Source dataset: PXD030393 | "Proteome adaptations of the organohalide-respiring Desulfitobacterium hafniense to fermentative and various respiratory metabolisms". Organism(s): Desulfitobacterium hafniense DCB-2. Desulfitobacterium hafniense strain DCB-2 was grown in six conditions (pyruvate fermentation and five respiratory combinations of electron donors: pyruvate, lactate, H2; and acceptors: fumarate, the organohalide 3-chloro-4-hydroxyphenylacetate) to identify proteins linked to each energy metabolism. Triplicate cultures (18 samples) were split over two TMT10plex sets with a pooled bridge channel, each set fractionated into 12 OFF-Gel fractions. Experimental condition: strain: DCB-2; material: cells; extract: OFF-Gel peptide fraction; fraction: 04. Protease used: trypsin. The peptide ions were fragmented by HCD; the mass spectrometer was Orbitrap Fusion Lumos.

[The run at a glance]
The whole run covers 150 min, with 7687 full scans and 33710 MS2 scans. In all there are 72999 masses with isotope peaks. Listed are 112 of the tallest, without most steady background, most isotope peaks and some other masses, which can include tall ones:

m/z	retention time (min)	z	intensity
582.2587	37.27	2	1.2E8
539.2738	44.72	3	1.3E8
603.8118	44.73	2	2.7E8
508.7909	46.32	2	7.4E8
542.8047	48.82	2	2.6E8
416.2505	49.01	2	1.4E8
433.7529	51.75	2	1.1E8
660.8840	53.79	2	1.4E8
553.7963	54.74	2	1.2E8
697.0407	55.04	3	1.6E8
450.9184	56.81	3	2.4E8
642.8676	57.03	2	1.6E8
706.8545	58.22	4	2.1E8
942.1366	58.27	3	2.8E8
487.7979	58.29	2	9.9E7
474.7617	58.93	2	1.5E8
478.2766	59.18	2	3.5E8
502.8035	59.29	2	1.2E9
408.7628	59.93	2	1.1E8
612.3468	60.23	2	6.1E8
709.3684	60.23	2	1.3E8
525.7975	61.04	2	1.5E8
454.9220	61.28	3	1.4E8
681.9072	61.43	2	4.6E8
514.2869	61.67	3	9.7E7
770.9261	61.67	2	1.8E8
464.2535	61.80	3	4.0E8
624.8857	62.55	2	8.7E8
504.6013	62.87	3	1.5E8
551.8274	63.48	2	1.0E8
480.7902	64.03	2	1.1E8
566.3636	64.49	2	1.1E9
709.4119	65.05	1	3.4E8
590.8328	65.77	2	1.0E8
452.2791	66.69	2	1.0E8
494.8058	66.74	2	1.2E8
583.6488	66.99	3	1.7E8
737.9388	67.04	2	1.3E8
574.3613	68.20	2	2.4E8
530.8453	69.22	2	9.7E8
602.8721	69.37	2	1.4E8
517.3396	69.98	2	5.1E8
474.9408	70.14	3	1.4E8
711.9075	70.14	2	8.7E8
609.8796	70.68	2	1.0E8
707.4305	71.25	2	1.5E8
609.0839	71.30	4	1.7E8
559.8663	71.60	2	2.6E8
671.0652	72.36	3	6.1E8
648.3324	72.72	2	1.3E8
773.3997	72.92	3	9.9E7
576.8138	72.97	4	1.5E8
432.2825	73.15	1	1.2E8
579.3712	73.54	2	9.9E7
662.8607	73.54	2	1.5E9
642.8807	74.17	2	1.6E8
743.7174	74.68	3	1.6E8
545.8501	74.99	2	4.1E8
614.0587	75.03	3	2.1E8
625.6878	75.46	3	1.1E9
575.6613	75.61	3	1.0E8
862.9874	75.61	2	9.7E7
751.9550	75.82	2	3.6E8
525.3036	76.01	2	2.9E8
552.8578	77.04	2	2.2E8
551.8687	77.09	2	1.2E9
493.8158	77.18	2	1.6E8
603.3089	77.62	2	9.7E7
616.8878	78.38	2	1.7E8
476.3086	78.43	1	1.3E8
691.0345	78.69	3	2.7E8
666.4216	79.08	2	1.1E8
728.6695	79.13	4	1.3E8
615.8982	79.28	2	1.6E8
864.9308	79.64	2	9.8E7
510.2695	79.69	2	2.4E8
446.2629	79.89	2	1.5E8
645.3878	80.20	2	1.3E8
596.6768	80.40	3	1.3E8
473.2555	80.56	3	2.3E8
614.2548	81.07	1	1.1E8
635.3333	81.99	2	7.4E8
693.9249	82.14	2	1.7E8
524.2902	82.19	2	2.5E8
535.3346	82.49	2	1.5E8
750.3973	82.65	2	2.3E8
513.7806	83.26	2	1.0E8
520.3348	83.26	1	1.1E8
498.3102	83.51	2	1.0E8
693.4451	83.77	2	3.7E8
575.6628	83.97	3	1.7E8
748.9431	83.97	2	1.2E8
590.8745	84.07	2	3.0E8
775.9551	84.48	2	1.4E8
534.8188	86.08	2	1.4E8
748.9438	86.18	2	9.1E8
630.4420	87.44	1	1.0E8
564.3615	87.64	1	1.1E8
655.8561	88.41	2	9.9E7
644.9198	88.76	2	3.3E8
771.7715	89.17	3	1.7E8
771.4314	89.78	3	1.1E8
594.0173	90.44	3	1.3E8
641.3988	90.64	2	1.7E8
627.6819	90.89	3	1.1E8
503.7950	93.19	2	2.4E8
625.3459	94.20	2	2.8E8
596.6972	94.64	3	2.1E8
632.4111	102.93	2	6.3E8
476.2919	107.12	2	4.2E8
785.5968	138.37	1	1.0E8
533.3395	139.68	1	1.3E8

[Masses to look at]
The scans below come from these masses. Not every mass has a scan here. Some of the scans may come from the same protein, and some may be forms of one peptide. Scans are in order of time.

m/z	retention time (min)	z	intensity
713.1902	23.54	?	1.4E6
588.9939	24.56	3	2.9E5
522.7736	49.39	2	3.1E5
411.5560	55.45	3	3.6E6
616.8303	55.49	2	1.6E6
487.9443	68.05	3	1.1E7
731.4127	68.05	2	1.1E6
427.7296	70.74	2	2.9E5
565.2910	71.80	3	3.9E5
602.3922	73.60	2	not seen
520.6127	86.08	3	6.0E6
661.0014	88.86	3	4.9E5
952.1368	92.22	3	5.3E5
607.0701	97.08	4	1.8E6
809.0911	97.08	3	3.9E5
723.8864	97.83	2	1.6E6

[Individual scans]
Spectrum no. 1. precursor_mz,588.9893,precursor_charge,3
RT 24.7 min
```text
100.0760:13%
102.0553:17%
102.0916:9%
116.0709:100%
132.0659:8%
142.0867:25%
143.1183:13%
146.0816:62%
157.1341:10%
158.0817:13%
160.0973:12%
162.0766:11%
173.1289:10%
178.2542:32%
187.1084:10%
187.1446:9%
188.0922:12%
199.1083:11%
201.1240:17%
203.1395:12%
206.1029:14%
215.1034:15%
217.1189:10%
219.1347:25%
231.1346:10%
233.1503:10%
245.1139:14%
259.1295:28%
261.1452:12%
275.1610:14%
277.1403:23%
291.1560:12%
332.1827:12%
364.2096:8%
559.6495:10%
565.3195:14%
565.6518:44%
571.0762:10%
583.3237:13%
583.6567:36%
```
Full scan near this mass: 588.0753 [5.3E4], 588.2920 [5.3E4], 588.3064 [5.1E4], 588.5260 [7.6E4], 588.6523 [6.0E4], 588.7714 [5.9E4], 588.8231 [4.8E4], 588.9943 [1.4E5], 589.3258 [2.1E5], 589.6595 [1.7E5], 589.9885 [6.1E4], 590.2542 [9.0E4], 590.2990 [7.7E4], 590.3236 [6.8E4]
Peptide call: unassigned

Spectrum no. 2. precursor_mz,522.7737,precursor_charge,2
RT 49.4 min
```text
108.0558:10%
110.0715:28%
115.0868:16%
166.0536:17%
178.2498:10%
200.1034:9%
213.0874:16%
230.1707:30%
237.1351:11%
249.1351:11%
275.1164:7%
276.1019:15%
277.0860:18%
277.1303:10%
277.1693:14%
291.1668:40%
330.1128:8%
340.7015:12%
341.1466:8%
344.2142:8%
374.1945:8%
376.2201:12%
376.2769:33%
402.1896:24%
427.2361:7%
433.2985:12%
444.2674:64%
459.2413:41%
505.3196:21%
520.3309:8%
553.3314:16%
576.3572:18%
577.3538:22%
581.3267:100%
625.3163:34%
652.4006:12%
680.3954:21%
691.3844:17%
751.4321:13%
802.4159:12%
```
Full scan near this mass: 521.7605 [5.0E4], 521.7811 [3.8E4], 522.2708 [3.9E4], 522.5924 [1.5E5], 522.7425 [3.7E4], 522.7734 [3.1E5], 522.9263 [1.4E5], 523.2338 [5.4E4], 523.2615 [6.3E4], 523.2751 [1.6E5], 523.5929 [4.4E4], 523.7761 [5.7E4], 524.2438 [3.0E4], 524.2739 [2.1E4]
Peptide call: (tmt)-VDHVAQM(ox) 0.98
Identified fragments: 166.05 (y1), 444.27 (b2), 581.33 (b3), 680.40 (b4), 340.70 (b4 2+), 751.43 (b5), 376.22 (b5 2+), 276.10 (y2-H2O), 277.09 (y2-NH3), 553.33 (a3), 652.40 (a4), 110.07 (H immonium), 230.17 (whole tag)

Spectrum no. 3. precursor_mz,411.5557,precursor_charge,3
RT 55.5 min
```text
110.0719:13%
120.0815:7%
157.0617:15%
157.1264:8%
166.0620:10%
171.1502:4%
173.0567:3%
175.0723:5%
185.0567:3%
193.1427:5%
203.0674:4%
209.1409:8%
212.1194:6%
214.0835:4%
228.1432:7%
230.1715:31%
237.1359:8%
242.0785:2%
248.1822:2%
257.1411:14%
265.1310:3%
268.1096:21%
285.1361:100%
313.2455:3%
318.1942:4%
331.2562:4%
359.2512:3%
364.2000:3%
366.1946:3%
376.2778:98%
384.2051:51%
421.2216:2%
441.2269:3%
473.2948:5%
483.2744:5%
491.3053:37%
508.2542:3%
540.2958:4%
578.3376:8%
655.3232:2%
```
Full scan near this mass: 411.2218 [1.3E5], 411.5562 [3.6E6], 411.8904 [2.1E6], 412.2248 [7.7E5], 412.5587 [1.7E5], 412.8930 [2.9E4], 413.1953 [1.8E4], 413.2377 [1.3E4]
Peptide call: FHVVGDSDK(tmt) 0.99
Identified fragments: 376.28 (y1), 491.31 (y2), 578.34 (y3), 285.14 (b2), 384.21 (b3), 483.27 (b4), 540.30 (b5), 655.32 (b6), 359.25 (y1-NH3), 473.29 (y2-H2O), 366.19 (b3-H2O), 257.14 (a2), 173.06 (internal-GD), 175.07 (internal-DS-CO), 185.06 (internal-DS-H2O), 203.07 (internal-DS), 209.14 (internal-HV-CO), 237.14 (internal-HV), 110.07 (H immonium), 120.08 (F immonium), 230.17 (whole tag)

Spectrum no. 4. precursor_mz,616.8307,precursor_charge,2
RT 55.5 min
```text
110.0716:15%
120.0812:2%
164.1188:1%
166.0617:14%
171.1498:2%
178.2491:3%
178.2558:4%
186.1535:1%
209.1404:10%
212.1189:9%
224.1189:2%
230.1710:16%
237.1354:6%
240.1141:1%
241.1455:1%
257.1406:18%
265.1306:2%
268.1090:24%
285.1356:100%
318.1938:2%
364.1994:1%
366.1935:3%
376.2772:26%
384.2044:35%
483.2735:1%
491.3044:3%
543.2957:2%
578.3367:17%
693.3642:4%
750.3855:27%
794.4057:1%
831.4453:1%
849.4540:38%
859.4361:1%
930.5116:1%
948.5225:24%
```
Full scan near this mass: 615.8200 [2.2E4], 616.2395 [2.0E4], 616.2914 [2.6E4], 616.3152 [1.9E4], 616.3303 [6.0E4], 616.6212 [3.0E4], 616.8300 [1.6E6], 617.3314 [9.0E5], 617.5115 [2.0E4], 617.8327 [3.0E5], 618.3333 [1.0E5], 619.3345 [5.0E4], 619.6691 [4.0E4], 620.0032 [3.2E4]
The same neutral mass as scan 3, at another charge and at about the same time. Recurring here: that scan's b2, b3, b4, y1, y2 and y3.
Peptide call: FHVVGDSDK(tmt) 0.99
Identified fragments: 376.28 (y1), 491.30 (y2), 578.34 (y3), 693.36 (y4), 750.39 (y5), 849.45 (y6), 948.52 (y7), 543.30 (y8 2+), 285.14 (b2), 384.20 (b3), 483.27 (b4), 831.45 (y6-H2O), 930.51 (y7-H2O), 366.19 (b3-H2O), 257.14 (a2), 209.14 (internal-HV-CO), 237.14 (internal-HV), 110.07 (H immonium), 120.08 (F immonium), 230.17 (whole tag)

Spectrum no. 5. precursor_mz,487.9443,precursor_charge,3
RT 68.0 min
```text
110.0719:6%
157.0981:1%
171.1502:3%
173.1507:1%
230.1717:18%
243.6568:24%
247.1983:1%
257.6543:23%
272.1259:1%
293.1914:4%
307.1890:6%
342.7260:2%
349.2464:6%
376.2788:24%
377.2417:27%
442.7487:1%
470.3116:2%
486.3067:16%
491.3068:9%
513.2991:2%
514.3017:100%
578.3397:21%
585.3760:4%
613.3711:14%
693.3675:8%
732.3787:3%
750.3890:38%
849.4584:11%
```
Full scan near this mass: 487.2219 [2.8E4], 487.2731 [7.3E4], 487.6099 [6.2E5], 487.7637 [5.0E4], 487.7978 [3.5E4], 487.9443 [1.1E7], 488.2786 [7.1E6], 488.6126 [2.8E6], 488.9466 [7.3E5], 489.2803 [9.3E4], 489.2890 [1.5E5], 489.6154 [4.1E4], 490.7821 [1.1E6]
Relative to scan 4, the neutral mass is about 229.16 Da heavier. Shared peaks include that scan's y1, y2, y3, y4, y5 and y6. Moved by the same mass: scan 4's b2 to 514.30, b3 to 613.37.
Peptide call: (tmt)-FHVVGDSDK(tmt) 0.99
Identified fragments: 376.28 (y1), 491.31 (y2), 578.34 (y3), 693.37 (y4), 750.39 (y5), 849.46 (y6), 377.24 (b1), 514.30 (b2), 257.65 (b2 2+), 613.37 (b3), 307.19 (b3 2+), 442.75 (b6 2+), 732.38 (y5-H2O), 349.25 (a1), 486.31 (a2), 585.38 (a3), 157.10 (internal-VG), 272.13 (internal-VGD), 110.07 (H immonium), 230.17 (whole tag)

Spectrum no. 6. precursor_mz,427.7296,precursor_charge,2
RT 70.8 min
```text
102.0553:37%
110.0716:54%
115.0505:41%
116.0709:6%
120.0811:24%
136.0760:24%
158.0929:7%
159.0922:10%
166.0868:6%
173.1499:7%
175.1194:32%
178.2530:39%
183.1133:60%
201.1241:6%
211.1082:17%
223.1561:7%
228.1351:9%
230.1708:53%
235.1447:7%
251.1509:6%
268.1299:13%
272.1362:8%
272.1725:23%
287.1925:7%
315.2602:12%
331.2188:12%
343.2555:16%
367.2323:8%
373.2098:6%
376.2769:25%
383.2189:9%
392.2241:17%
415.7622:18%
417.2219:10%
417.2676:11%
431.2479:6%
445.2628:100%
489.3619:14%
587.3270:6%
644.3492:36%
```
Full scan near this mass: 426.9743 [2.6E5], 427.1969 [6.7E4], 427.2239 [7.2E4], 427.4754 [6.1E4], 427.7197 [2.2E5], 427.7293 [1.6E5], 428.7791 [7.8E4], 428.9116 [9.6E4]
Peptide call: no confident match

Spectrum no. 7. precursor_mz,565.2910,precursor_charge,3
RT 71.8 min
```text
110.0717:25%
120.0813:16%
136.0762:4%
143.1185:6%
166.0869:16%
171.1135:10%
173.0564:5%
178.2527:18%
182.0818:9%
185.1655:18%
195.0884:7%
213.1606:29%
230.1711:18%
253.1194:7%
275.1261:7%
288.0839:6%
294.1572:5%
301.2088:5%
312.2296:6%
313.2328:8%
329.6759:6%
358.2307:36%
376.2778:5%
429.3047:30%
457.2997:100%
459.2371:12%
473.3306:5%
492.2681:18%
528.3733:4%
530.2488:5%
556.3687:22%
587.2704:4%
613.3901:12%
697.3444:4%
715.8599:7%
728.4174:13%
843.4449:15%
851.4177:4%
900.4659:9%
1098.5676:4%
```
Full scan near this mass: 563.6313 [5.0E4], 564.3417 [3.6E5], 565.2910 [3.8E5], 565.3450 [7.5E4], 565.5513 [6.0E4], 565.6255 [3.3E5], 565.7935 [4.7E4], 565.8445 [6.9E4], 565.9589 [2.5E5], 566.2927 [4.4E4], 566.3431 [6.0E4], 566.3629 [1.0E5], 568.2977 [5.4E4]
Peptide call: (tmt)-AGVVGDDGPTHHGVF 0.99
Identified fragments: 166.09 (y1), 459.24 (y4), 697.34 (y6), 851.42 (y8), 301.21 (b1), 358.23 (b2), 457.30 (b3), 556.37 (b4), 613.39 (b5), 728.42 (b6), 843.44 (b7), 900.47 (b8), 1098.57 (b10), 429.30 (a3), 528.37 (a4), 173.06 (internal-GD), 195.09 (internal-HG), 275.13 (internal-HH), 288.08 (internal-GDD), 294.16 (internal-HGV), 530.25 (internal-PTHHG), 110.07 (H immonium), 120.08 (F immonium), 230.17 (whole tag)

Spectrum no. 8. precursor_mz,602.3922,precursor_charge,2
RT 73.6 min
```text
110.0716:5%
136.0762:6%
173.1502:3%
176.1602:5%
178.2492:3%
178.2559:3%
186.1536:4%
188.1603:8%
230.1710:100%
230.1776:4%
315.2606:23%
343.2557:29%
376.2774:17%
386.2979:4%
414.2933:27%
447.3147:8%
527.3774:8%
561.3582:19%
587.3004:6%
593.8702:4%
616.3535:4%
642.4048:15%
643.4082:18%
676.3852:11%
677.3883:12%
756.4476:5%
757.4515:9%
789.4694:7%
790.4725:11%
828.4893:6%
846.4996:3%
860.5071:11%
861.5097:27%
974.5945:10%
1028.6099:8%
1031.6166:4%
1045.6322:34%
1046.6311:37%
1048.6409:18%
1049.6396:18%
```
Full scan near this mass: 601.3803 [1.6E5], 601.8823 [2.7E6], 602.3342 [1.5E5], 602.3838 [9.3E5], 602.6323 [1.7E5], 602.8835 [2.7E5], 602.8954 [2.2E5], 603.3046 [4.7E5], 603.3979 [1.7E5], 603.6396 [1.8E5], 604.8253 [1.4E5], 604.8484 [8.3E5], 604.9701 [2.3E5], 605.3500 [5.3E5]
Peptide call: (tmt)-VTGEVIK(tmt) 0.50
Identified fragments: 376.28 (y1), 616.35 (b4), 828.49 (b6), 757.45 (y5-NH3), 593.87 (p-NH3 2+), 230.17 (whole tag)
Probably mixed in: (tmt)-IAIDNAK(tmt) (2+), giving 414.29 (b2), 447.31 (y2), 527.38 (b3), 561.36 (y3), 642.40 (b4), 676.39 (y4), 756.45 (b5), 789.47 (y5), 860.51 (y6)

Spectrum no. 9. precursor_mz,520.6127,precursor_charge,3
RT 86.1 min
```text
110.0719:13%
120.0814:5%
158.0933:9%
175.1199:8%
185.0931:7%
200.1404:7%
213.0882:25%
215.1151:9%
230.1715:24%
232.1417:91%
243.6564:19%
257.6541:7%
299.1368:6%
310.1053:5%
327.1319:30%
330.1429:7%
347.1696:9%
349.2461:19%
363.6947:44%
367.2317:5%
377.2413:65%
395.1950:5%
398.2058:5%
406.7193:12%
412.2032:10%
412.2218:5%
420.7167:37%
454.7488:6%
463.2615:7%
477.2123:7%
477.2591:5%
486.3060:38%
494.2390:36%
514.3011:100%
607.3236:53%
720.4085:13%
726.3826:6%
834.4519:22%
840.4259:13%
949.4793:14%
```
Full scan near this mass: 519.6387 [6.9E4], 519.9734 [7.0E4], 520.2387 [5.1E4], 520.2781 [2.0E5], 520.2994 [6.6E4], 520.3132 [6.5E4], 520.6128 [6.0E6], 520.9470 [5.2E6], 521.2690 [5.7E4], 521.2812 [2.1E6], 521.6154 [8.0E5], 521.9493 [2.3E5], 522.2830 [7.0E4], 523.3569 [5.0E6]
Peptide call: (tmt)-FHPDNIIFDGR 0.99
Identified fragments: 175.12 (y1), 232.14 (y2), 347.17 (y3), 494.24 (y4), 607.32 (y5), 720.41 (y6), 834.45 (y7), 949.48 (y8), 377.24 (b1), 514.30 (b2), 257.65 (b2 2+), 726.38 (b4), 363.69 (b4 2+), 840.43 (b5), 420.72 (b5 2+), 477.26 (b6 2+), 158.09 (y1-NH3), 215.12 (y2-NH3), 330.14 (y3-NH3), 477.21 (y4-NH3), 412.20 (b5-NH3 2+), 349.25 (a1), 486.31 (a2), 185.09 (internal-PD-CO), 213.09 (internal-PD), 327.13 (internal-PDN), 110.07 (H immonium), 120.08 (F immonium), 230.17 (whole tag)

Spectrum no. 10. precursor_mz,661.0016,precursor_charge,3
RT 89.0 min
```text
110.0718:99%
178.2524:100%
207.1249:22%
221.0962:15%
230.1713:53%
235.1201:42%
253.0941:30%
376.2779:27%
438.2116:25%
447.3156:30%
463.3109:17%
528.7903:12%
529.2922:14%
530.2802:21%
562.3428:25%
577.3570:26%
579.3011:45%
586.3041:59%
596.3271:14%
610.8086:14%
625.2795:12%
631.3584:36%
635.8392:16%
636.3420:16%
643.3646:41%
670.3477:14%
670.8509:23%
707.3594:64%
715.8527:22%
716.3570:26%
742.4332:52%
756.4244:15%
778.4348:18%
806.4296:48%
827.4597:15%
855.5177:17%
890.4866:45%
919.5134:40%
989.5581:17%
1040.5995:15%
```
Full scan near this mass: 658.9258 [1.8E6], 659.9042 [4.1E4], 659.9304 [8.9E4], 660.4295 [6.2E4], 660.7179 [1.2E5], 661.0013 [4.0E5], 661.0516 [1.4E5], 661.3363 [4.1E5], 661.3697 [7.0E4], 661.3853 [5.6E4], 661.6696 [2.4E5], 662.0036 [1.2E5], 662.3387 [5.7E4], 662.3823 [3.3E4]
Peptide call: (tmt)-AYDQVLHDVC(cam)LPHAN 0.99
Identified fragments: 438.21 (y4), 579.30 (b3), 707.36 (b4), 806.43 (b5), 919.51 (b6), 528.79 (b7 2+), 586.30 (b8 2+), 635.84 (b9 2+), 715.85 (b10 2+), 778.43 (a5), 110.07 (H immonium), 230.17 (whole tag), 529.29 (b7 2+ 13C), 636.34 (b9 2+ 13C), 716.36 (b10 2+ 13C)

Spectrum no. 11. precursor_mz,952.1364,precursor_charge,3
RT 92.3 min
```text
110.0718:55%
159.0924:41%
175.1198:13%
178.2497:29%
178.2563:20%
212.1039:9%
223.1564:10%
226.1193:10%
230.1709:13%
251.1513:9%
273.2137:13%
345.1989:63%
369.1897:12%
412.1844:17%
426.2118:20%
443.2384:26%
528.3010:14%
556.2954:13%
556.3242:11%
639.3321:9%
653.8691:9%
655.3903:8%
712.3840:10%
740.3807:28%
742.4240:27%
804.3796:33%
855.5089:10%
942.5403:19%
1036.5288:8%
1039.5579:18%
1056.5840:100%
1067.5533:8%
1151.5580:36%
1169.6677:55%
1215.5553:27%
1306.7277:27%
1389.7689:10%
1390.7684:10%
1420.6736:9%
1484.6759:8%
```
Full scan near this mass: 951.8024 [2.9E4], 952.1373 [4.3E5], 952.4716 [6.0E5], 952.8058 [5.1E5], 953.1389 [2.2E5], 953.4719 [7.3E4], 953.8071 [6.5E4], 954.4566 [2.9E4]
Peptide call: (tmt)-DPNM(ox)TPAGADWM(ox)HINSISVLGPNR 0.98
Identified fragments: 175.12 (y1), 443.24 (y4), 556.32 (y5), 655.39 (y6), 742.42 (y7), 855.51 (y8), 942.54 (y9), 1056.58 (y10), 1169.67 (y11), 1306.73 (y12), 653.87 (y12 2+), 345.20 (b1), 556.30 (b3), 804.38 (b5), 1215.56 (b10), 369.19 (y3-NH3), 426.21 (y4-NH3), 1039.56 (y10-NH3), 1389.77 (y13-CH4SO), 639.33 (b4-CH4SO), 740.38 (b5-CH4SO), 1036.53 (b9-CH4SO), 1151.56 (b10-CH4SO), 1484.68 (b12-CH4SO), 528.30 (a3), 212.10 (internal-PN), 223.16 (internal-HI-CO), 226.12 (internal-PAG), 251.15 (internal-HI), 412.18 (internal-PAGAD), 110.07 (H immonium), 159.09 (W immonium), 230.17 (whole tag), 1390.77 (y13-CH4SO 13C)

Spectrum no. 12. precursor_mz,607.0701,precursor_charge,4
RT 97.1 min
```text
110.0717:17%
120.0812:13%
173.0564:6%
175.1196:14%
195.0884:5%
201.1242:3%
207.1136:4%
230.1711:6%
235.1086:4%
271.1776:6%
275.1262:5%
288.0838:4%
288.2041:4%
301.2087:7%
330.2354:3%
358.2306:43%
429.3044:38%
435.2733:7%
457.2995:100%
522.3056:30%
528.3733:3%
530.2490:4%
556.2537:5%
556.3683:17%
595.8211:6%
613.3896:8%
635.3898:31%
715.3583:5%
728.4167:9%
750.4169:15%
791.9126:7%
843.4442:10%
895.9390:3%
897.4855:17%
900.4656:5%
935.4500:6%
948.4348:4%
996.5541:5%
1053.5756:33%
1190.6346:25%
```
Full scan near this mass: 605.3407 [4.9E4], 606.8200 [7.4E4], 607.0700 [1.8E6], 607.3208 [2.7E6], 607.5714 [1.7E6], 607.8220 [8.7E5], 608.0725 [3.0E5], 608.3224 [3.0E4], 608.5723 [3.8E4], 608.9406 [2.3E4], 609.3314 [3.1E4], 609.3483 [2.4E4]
Against scan 7, the neutral mass is about 731.40 Da heavier. The peaks in common include that scan's b1, b2, b3, b4, b5, b6, b7 and b8. Moved by the same mass: that scan's y1 to 897.49 (y7 here), y4 to 1190.63 (y10 here).
Peptide call: (tmt)-AGVVGDDGPTHHGVFDISFLR 0.99
Identified fragments: 175.12 (y1), 288.20 (y2), 435.27 (y3), 522.31 (y4), 635.39 (y5), 750.42 (y6), 897.49 (y7), 996.55 (y8), 1053.58 (y9), 1190.63 (y10), 595.82 (y10 2+), 791.91 (y14 2+), 935.45 (y17 2+), 301.21 (b1), 358.23 (b2), 457.30 (b3), 556.37 (b4), 613.39 (b5), 728.42 (b6), 843.44 (b7), 900.47 (b8), 715.36 (b13 2+), 895.94 (b16 2+), 271.18 (y2-NH3), 330.24 (a2), 429.30 (a3), 528.37 (a4), 173.06 (internal-GD), 195.09 (internal-HG), 201.12 (internal-IS), 207.11 (internal-SF-CO), 235.11 (internal-SF), 275.13 (internal-HH), 288.08 (internal-GDD), 530.25 (internal-PTHHG), 110.07 (H immonium), 120.08 (F immonium), 230.17 (whole tag)

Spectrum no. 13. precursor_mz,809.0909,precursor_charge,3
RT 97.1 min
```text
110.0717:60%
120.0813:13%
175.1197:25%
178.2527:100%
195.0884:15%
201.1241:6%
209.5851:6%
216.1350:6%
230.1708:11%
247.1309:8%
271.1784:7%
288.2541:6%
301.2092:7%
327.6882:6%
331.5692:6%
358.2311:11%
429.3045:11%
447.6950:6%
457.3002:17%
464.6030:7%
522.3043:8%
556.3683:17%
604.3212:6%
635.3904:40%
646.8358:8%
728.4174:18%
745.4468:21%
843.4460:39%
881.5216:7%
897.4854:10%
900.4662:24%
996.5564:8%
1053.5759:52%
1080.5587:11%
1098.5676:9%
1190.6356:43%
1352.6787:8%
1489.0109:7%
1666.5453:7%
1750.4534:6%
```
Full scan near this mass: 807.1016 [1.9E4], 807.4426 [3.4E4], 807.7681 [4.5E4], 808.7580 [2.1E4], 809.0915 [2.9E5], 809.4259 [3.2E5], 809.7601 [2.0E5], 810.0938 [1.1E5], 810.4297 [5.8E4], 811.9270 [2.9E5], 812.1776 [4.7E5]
The same neutral mass as scan 12, at another charge and at about the same time. Recurring here: scan 12's b8, y1, y4, y5, y7, y8, y9 and y10.
Peptide call: (tmt)-AGVVGDDGPTHHGVFDISFLR 0.99
Identified fragments: 175.12 (y1), 522.30 (y4), 635.39 (y5), 897.49 (y7), 996.56 (y8), 1053.58 (y9), 1190.64 (y10), 301.21 (b1), 358.23 (b2), 457.30 (b3), 556.37 (b4), 728.42 (b6), 843.45 (b7), 900.47 (b8), 1098.57 (b10), 271.18 (y2-NH3), 1080.56 (b10-H2O), 429.30 (a3), 195.09 (internal-HG), 201.12 (internal-IS), 110.07 (H immonium), 120.08 (F immonium), 230.17 (whole tag)

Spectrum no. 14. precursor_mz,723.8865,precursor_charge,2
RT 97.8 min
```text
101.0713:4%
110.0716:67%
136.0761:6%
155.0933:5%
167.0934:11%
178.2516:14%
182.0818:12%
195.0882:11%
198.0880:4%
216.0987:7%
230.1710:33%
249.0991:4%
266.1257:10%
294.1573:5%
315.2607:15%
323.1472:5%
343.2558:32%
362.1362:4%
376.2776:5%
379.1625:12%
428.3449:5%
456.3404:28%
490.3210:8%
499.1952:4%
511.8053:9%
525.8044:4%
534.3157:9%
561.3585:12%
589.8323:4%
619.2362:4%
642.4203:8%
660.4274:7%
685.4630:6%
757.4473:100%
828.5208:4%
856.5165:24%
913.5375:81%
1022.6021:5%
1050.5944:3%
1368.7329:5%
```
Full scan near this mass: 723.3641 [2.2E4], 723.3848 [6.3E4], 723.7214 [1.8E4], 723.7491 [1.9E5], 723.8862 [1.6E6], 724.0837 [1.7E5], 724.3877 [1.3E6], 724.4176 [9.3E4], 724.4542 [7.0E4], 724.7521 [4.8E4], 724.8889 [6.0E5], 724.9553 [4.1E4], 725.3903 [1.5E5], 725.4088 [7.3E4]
Peptide call: (tmt)-IIWDVGHQSY 0.99
Identified fragments: 182.08 (y1), 343.26 (b1), 456.34 (b2), 642.42 (b3), 757.45 (b4), 856.52 (b5), 913.54 (b6), 1050.59 (b7), 525.80 (b7 2+), 589.83 (b8 2+), 379.16 (y3-H2O), 315.26 (a1), 428.34 (a2), 828.52 (a5), 1022.60 (a7), 167.09 (internal-GH-CO), 195.09 (internal-GH), 198.09 (internal-QS-H2O), 216.10 (internal-QS), 266.13 (internal-HQ), 294.16 (internal-VGH), 323.15 (internal-GHQ), 101.07 (Q immonium), 110.07 (H immonium), 136.08 (Y immonium), 230.17 (whole tag)

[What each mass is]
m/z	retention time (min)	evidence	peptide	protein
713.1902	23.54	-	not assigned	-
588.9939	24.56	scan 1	not assigned	-
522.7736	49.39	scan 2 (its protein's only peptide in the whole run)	(tmt)-VDHVAQM(ox)	Uncharacterized protein (B8FWB4) (rests on one peptide)
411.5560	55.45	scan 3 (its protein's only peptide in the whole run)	FHVVGDSDK(tmt)	Uncharacterized protein (B8G0P4) (rests on one peptide)
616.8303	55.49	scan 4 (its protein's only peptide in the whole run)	FHVVGDSDK(tmt)	Uncharacterized protein (B8G0P4) (rests on one peptide)
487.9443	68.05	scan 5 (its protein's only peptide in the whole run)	(tmt)-FHVVGDSDK(tmt)	Uncharacterized protein (B8G0P4) (rests on one peptide)
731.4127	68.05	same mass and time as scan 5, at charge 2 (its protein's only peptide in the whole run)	(tmt)-FHVVGDSDK(tmt)	Uncharacterized protein (B8G0P4) (rests on one peptide)
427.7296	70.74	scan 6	not assigned	-
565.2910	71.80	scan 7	(tmt)-AGVVGDDGPTHHGVF	dxs
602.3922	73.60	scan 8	(tmt)-VTGEVIK(tmt) (only a guess)	dxs, if the peptide is right
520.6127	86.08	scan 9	(tmt)-FHPDNIIFDGR	Thioredoxin (B8FWY4)
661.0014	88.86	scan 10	(tmt)-AYDQVLHDVC(cam)LPHAN	dxs
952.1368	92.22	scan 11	(tmt)-DPNM(ox)TPAGADWM(ox)HINSISVLGPNR	Thioredoxin (B8FWY4)
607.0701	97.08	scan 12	(tmt)-AGVVGDDGPTHHGVFDISFLR	dxs
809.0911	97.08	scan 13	(tmt)-AGVVGDDGPTHHGVFDISFLR	dxs
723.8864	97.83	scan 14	(tmt)-IIWDVGHQSY	dxs

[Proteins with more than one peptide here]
- Scans 7, 10, 12, 13 and 14: 4 peptides of 1-deoxy-D-xylulose-5-phosphate synthase (dxs, B8FQ45). These scans cover residues 67-76, 395-409 and 417-437 of its 631 residues. Scan 8 may belong here too.
- Scans 9 and 11: 2 peptides of Thioredoxin (Dhaf_0807, B8FWY4). These scans cover residues 198-221 and 230-240 of its 473 residues.